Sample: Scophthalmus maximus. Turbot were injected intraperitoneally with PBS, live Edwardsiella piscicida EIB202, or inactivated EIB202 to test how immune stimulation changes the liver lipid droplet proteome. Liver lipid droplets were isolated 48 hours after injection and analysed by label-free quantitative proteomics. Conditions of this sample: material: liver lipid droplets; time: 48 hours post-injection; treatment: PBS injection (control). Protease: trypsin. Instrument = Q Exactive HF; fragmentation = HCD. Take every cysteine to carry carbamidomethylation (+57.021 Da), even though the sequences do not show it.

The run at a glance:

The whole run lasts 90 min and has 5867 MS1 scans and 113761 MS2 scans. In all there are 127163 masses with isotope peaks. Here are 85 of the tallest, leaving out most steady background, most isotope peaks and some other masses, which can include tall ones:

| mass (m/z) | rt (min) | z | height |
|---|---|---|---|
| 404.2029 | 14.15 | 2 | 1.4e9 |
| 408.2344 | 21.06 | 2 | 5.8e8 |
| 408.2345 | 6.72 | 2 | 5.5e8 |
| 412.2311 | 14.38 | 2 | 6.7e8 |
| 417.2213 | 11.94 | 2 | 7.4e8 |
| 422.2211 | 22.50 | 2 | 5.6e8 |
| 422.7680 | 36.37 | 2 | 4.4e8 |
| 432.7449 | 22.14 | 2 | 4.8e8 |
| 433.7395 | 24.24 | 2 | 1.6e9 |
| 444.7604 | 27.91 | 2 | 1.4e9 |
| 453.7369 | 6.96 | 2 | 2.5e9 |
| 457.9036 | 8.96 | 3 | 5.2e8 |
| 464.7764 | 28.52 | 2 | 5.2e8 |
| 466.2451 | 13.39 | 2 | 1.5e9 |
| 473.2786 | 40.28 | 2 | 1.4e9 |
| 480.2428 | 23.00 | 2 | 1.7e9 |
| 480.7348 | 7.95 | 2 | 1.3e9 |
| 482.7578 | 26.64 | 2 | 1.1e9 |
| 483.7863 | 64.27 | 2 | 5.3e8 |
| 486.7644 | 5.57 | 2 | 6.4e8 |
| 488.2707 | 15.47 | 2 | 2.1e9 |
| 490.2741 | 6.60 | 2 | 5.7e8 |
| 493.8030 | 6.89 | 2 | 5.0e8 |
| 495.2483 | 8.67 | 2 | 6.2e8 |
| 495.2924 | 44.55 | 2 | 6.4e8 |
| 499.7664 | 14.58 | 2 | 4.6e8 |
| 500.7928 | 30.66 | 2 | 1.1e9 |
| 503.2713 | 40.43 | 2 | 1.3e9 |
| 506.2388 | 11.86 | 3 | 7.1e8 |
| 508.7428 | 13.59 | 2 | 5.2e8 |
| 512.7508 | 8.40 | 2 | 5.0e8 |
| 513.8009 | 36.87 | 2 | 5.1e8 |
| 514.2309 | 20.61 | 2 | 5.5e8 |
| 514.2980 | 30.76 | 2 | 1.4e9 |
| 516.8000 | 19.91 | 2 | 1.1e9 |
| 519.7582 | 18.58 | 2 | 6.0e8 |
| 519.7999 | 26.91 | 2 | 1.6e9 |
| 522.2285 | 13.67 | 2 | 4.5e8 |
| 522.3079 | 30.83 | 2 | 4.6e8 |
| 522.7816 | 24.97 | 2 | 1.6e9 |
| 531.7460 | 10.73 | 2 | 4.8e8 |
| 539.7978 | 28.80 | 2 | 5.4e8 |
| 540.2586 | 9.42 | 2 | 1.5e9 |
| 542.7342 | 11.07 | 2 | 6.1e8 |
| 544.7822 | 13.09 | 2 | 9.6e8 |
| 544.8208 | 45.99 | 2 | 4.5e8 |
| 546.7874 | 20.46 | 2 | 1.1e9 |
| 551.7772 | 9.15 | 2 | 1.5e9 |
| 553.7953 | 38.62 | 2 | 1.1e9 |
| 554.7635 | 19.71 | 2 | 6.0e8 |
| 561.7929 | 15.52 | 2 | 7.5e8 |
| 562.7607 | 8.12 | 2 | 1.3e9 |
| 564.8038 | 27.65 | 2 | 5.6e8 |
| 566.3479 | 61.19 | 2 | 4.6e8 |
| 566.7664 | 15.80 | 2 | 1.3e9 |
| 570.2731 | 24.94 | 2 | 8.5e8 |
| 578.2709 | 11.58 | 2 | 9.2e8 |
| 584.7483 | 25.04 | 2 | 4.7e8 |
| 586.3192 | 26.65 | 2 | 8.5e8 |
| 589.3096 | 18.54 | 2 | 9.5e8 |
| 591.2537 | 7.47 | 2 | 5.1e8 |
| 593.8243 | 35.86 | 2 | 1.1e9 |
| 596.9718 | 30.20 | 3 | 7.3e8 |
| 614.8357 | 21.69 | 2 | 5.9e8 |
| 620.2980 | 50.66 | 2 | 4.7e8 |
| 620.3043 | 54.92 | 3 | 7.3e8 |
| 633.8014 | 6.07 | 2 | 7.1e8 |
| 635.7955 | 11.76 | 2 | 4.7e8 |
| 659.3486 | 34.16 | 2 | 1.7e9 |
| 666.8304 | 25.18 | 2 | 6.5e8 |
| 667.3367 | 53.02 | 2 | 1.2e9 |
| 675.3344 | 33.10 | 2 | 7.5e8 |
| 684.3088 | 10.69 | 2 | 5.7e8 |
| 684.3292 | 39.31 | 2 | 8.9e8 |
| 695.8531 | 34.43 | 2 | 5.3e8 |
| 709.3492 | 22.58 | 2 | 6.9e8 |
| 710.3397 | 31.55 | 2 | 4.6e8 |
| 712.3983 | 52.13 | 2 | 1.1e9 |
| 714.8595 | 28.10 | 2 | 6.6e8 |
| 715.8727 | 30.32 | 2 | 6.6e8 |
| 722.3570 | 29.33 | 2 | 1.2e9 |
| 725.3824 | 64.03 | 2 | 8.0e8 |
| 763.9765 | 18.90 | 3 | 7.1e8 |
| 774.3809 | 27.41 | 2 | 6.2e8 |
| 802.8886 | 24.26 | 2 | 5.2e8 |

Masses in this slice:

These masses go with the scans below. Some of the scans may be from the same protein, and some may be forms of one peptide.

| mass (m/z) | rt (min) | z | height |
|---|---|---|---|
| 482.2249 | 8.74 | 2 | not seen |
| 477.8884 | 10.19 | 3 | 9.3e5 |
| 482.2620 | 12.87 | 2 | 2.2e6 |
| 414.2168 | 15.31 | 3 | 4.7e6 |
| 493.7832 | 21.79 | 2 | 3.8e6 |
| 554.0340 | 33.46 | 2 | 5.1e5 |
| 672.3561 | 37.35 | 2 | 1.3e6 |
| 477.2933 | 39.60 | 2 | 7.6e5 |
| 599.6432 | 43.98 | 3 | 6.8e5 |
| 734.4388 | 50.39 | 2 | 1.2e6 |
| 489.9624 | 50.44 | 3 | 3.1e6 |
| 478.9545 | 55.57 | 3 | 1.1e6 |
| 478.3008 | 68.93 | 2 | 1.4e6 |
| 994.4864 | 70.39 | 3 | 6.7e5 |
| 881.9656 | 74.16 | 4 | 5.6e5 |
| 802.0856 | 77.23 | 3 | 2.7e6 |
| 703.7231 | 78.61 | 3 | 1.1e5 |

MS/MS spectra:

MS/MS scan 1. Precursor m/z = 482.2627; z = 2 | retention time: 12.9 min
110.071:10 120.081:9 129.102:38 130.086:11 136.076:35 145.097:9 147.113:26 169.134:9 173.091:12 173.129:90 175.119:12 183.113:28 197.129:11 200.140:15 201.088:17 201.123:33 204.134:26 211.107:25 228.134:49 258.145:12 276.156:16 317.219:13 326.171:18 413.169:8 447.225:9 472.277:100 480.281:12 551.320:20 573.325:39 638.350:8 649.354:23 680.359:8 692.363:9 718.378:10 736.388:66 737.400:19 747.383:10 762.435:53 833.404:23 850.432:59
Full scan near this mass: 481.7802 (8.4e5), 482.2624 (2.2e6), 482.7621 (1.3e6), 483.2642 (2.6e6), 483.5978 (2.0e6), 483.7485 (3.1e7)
Likeliest peptide: LNYTPVEK
Confidence in the match: confident
Fragment matches: 129.10 y1-H2O | 130.09 y1-NH3 | 136.08 imm(Y) | 147.11 y1 | 169.13 internal-PV-CO | 197.13 internal-PV | 200.14 a2 | 211.11 b2-NH3 | 228.13 b2 | 258.15 y2-H2O | 276.16 y2 | 326.17 internal-PVE | 472.28 y4 | 573.33 y5 | 718.38 y6-H2O | 736.39 y6 | 833.40 y7-NH3 | 850.43 y7

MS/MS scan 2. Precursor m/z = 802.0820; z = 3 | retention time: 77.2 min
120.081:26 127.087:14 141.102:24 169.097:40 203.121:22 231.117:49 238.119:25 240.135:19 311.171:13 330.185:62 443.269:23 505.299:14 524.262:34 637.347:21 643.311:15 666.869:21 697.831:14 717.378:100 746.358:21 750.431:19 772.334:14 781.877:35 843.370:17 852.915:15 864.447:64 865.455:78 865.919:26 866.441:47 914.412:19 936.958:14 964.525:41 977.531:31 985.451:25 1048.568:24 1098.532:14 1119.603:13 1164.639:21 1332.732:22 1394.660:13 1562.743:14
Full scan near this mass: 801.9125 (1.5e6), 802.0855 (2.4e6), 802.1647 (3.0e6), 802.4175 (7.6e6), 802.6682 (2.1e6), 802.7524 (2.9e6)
Likeliest peptide: no confident match

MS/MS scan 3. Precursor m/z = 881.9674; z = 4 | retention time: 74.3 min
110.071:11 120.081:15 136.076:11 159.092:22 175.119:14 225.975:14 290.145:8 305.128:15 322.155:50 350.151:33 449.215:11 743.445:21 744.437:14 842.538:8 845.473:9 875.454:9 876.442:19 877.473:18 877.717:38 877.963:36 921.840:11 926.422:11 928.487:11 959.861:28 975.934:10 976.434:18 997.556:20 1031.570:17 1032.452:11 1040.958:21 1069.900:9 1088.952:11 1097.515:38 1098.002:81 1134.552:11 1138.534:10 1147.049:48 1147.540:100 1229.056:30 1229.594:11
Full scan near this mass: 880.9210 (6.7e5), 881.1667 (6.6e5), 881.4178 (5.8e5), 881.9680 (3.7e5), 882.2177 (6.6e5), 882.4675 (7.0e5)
Likeliest peptide: no reliable match

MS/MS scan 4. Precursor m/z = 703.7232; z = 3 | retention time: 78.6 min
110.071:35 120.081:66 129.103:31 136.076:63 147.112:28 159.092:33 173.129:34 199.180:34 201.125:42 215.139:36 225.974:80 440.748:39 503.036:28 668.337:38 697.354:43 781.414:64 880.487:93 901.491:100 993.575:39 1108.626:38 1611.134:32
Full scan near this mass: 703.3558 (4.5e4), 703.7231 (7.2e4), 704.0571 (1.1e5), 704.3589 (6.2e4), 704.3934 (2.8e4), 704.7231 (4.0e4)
Likeliest peptide: unassigned

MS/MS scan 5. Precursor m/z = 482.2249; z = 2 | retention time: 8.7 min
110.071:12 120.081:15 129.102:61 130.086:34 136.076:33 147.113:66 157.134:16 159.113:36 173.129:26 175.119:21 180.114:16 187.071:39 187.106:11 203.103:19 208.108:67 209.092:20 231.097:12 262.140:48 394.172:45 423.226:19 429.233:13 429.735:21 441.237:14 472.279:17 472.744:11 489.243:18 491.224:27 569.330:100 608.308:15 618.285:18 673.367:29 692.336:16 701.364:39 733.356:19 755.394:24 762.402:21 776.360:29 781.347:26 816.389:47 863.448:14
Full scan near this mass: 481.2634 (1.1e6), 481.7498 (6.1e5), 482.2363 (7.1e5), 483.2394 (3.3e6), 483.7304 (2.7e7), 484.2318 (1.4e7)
Likeliest peptide: no peptide assigned

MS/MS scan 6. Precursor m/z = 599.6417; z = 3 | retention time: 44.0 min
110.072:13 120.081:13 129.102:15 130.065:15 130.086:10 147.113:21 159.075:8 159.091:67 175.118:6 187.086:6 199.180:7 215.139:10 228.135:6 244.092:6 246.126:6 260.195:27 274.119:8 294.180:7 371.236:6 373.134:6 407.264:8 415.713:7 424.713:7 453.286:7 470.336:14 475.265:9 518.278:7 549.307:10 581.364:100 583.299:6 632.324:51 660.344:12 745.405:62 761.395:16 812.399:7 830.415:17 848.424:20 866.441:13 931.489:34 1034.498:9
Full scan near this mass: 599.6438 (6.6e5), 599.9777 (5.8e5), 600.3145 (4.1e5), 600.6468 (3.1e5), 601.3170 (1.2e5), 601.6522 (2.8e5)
Likeliest peptide: ELLHGQTSWLNEELK
Confidence in the match: probable
Fragment matches: 110.07 imm(H) | 129.10 y1-H2O | 130.09 y1-NH3 | 147.11 y1 | 159.09 imm(W) | 215.14 a2 | 228.14 internal-LN | 244.09 internal-NE | 260.20 y2 | 274.12 internal-SW | 373.13 internal-NEE | 424.71 b8-H2O^2 | 475.27 b4-H2O | 518.28 y4 | 583.30 b10^2 | 632.32 y5 | 660.34 b6-H2O | 745.41 y6 | 761.40 b7-H2O | 848.42 b8-H2O | 866.44 b8 | 931.49 y7 | 1034.50 b9-H2O

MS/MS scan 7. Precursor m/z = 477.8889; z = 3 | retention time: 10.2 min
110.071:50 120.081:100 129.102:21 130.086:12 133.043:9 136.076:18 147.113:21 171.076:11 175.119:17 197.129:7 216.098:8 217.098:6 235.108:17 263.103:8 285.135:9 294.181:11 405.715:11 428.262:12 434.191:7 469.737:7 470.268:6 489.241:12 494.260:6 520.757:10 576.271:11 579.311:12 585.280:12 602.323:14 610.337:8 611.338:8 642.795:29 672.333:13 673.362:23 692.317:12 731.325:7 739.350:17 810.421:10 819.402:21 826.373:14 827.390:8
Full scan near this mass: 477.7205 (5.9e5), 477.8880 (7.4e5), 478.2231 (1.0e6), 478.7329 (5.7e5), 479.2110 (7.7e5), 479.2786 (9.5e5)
Likeliest peptide: FDETEHALANER
Confidence in the match: confident
Fragment matches: 110.07 imm(H) | 120.08 imm(F) | 175.12 y1 | 235.11 a2 | 263.10 b2 | 405.72 y7^2 | 489.24 y4 | 520.76 y9^2 | 576.27 y10-H2O^2 | 585.28 y10^2 | 602.32 y5 | 642.80 y11^2 | 673.36 y6 | 810.42 y7

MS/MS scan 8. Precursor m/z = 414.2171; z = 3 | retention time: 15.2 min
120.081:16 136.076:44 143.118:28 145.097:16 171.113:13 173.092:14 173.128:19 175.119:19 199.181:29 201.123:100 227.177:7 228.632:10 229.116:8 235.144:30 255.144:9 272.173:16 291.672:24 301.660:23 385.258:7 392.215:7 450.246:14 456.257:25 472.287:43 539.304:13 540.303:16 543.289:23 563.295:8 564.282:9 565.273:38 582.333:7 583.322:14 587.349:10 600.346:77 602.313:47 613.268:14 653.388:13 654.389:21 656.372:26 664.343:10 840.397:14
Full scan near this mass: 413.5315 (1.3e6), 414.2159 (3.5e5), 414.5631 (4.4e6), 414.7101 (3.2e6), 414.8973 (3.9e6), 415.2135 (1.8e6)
Likeliest peptide: LSSLNLDDHAR
Confidence in the match: probable
Fragment matches: 173.13 a2 | 175.12 y1 | 201.12 b2 | 564.28 y10^2 | 613.27 y5 | 840.40 y7

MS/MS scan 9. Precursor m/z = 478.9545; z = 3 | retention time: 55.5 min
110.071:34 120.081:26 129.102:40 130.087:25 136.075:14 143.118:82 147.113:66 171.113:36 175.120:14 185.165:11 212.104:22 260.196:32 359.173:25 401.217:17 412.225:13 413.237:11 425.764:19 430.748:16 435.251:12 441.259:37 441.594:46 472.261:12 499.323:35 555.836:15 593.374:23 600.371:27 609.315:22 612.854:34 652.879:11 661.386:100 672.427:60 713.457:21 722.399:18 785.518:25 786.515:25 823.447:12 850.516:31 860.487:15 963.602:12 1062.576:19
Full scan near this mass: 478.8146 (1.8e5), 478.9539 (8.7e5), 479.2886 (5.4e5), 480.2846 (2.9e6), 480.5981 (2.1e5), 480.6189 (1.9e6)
Likeliest peptide: IPNFLHLTPAAIK
Confidence in the match: confident
Fragment matches: 110.07 imm(H) | 120.08 imm(F) | 129.10 y1-H2O | 130.09 y1-NH3 | 147.11 y1 | 212.10 internal-PN | 260.20 y2 | 359.17 internal-PNF | 425.76 y8^2 | 441.26 y12^3 | 441.59 y12^3 13C | 472.26 b4 | 499.32 y5 | 555.84 y10^2 | 600.37 y6 | 609.32 internal-PNFLH | 612.85 y11^2 | 652.88 y12-NH3^2 | 661.39 y12^2 | 713.46 y7 | 722.40 b6 | 850.52 y8 | 963.60 y9

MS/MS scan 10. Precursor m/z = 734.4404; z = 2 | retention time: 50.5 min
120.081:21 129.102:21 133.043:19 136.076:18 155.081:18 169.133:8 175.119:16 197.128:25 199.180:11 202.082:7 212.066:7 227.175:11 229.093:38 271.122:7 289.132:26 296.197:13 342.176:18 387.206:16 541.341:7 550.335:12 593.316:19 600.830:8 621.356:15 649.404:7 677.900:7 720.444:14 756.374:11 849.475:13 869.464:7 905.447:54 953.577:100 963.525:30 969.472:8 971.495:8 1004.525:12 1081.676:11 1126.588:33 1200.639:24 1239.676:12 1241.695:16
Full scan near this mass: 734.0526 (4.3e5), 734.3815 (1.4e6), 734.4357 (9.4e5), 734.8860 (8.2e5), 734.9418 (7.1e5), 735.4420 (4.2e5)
Likeliest peptide: ILCKPLEILVGGR
Confidence in the match: probable
Fragment matches: 133.04 imm(C(cam)) | 175.12 y1 | 199.18 a2 | 227.18 b2 | 387.21 b3 | 541.34 y10^2 | 621.36 y11^2 | 677.90 y12^2 | 953.58 y9 | 1081.68 y10 | 1241.70 y11
Likely also present: NNLYNEAVYLVR, charge 2, m/z 734.39; its peaks: 229.09 b2 | 342.18 b3 | 550.34 y4 | 649.40 y5 | 720.44 y6 | 963.53 y8 | 1126.59 y9 | 1239.68 y10

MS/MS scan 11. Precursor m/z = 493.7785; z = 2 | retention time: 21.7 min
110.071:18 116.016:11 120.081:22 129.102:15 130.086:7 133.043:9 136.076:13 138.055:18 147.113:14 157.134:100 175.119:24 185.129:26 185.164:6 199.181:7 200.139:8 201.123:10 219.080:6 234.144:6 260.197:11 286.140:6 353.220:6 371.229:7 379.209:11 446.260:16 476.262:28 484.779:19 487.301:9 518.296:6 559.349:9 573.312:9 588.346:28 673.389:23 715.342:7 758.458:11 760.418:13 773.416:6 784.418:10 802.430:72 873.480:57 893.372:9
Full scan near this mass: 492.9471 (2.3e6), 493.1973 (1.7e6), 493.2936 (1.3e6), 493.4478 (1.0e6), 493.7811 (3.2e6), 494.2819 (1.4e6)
Likeliest peptide: AIENIGEIK
Confidence in the match: probable
Fragment matches: 129.10 y1-H2O | 130.09 y1-NH3 | 147.11 y1 | 157.13 a2 | 185.13 b2 | 260.20 y2 | 371.23 y3-H2O | 446.26 y4 | 484.78 precursor-H2O^2 | 559.35 y5 | 673.39 y6 | 784.42 y7-H2O | 802.43 y7
Likely also present: AM(ox)CCADLTHCCPPGFR, charge 4, m/z 492.95; its peaks: 175.12 y1 | 219.08 b2 | 379.21 y3 | 476.26 y4 | 573.31 y5 | 893.37 y7

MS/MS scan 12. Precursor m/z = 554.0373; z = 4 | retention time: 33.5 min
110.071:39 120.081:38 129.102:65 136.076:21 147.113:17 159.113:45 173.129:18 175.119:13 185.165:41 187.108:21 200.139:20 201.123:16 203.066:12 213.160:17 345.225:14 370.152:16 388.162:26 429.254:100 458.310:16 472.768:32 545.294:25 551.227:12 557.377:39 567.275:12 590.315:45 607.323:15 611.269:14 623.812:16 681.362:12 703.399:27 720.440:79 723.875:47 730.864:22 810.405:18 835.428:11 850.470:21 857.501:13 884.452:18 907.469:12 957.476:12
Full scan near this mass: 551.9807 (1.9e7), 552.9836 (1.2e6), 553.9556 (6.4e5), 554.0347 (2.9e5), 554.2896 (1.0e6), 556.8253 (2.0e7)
Likeliest peptide: SVVCSDVEQHVLVIEEDKK
Confidence in the match: unlikely
Fragment matches: 110.07 imm(H) | 129.10 y1-H2O | 147.11 y1 | 159.11 a2 | 187.11 b2 | 884.45 y15^2

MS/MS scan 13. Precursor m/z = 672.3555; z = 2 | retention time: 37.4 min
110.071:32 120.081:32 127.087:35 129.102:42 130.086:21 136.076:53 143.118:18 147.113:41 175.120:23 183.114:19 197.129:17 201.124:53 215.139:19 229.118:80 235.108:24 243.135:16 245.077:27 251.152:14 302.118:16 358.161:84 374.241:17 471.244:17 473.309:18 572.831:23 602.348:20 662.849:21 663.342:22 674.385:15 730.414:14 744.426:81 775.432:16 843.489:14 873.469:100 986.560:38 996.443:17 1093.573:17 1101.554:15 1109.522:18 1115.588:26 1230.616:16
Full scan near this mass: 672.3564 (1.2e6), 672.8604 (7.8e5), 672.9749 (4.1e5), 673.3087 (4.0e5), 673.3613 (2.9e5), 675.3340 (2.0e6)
Likeliest peptide: LDELEAAEVNIK
Confidence in the match: confident
Fragment matches: 129.10 y1-H2O | 130.09 y1-NH3 | 147.11 y1 | 201.12 a2 | 215.14 internal-EL-CO | 229.12 b2 | 243.14 internal-EL | 245.08 internal-DE | 358.16 b3 | 374.24 y3 | 471.24 b4 | 473.31 y4 | 602.35 y5 | 744.43 y7 | 873.47 y8 | 986.56 y9 | 1115.59 y10 | 1230.62 y11

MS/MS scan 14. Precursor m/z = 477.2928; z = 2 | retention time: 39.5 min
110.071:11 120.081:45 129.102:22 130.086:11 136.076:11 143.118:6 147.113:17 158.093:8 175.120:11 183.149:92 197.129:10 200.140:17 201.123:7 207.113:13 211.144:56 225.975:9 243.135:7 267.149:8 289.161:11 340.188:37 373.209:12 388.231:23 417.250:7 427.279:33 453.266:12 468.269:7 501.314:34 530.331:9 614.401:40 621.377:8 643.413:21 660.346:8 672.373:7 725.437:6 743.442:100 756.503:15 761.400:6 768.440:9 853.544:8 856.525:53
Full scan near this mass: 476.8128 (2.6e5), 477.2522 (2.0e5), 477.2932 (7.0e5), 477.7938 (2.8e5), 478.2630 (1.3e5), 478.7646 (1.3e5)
Likeliest peptide: PLEILVGGR
Confidence in the match: confident
Fragment matches: 158.09 y1-NH3 | 175.12 y1 | 183.15 a2 | 211.14 b2 | 243.14 internal-LE | 289.16 y3 | 340.19 b3 | 388.23 y4 | 453.27 b4 | 501.31 y5 | 614.40 y6 | 725.44 y7-H2O | 743.44 y7 | 856.53 y8

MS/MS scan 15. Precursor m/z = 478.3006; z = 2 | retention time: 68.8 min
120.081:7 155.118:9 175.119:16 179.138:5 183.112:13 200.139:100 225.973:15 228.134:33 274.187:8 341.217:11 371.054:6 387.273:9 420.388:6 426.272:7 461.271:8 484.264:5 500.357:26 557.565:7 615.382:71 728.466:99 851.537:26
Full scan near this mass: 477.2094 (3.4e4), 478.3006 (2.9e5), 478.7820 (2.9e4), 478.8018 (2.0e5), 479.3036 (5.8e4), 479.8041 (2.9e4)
Likeliest peptide: NLLDILVR
Confidence in the match: confident
Fragment matches: 175.12 y1 | 200.14 a2 | 228.13 b2 | 274.19 y2 | 341.22 b3 | 387.27 y3 | 500.36 y4 | 615.38 y5 | 728.47 y6

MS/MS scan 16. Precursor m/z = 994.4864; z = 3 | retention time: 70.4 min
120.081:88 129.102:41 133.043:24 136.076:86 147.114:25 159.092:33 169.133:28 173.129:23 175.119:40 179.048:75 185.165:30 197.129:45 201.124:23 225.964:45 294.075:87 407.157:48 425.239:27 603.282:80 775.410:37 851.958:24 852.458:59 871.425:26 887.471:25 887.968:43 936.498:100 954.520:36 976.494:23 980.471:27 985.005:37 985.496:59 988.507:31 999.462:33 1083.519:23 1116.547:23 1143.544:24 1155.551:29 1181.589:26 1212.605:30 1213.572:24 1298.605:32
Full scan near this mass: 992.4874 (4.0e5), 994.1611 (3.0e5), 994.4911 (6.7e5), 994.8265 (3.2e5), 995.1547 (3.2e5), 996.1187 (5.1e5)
Likeliest peptide: unidentified

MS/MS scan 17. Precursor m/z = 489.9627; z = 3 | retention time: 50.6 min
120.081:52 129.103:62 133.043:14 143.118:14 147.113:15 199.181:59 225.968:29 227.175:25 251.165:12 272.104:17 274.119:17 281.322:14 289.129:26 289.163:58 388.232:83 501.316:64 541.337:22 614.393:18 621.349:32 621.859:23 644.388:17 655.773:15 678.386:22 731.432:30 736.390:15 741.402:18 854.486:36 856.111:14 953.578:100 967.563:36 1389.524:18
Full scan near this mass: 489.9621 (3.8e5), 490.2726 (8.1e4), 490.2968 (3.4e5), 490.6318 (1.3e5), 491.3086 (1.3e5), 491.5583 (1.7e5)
Same neutral mass as scan 10, in a different charge state and at about the same time. Shared peaks include that scan's b2, y9, y10^2 and y11^2.
Likeliest peptide: ILCKPLEILVGGR
Confidence in the match: confident
Fragment matches: 133.04 imm(C(cam)) | 199.18 a2 | 227.18 b2 | 251.17 y5^2 | 274.12 internal-LC | 289.16 y3 | 388.23 y4 | 501.32 y5 | 541.34 y10^2 | 614.39 y6 | 621.35 y11^2 | 854.49 b7 | 953.58 y9 | 967.56 b8

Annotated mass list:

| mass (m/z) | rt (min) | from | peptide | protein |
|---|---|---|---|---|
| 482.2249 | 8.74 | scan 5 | no label | - |
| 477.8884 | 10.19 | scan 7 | FDETEHALANER | Probable ATP-dependent RNA helicase DDX46 (A0A2U9B7U2) |
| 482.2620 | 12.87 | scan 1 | LNYTPVEK | Probable ATP-dependent RNA helicase DDX46 (A0A2U9B7U2) |
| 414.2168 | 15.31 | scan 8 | LSSLNLDDHAR | Putative 28S ribosomal protein S35 mitochondrial isoform 4 (A0A2U9BW72) |
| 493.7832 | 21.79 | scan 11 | AIENIGEIK | Probable ATP-dependent RNA helicase DDX46 (A0A2U9B7U2) |
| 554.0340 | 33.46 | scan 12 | SVVCSDVEQHVLVIEEDKK (only a guess) | Probable ATP-dependent RNA helicase DDX46 (A0A2U9B7U2), if the peptide is right |
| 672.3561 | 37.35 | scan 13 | LDELEAAEVNIK | Nucleoprotein TPR (A0A2U9C4P2) |
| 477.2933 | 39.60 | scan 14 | PLEILVGGR | Probable ATP-dependent RNA helicase DDX46 (A0A2U9B7U2) |
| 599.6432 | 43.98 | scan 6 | ELLHGQTSWLNEELK | Nucleoprotein TPR (A0A2U9C4P2) |
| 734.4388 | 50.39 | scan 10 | ILCKPLEILVGGR | Probable ATP-dependent RNA helicase DDX46 (A0A2U9B7U2) |
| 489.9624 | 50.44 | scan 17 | ILCKPLEILVGGR | Probable ATP-dependent RNA helicase DDX46 (A0A2U9B7U2) |
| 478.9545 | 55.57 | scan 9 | IPNFLHLTPAAIK | Putative 28S ribosomal protein S35 mitochondrial isoform 4 (A0A2U9BW72) |
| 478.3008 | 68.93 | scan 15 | NLLDILVR | Putative 28S ribosomal protein S35 mitochondrial isoform 4 (A0A2U9BW72) |
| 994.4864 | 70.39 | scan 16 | no label | - |
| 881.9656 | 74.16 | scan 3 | no label | - |
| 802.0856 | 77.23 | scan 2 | no label | - |
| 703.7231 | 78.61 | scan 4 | no label | - |

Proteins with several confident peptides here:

- Scans 1, 7, 10, 11, 14 and 17: 5 peptides of Probable ATP-dependent RNA helicase DDX46 (SMAX5B_004205, A0A2U9B7U2). These scans cover residues 164-172, 589-601, 795-806 and 942-949 of its 1065 residues. Scan 12 may belong here too.
- Scans 6 and 13: 2 peptides of Nucleoprotein TPR (SMAX5B_022367, A0A2U9C4P2). These scans cover residues 166-177 and 188-202 of its 2362 residues.
- Scans 8, 9 and 15: 3 peptides of Putative 28S ribosomal protein S35 mitochondrial isoform 4 (SMAX5B_002878, A0A2U9BW72). These scans cover residues 119-131, 188-198 and 272-279 of its 334 residues.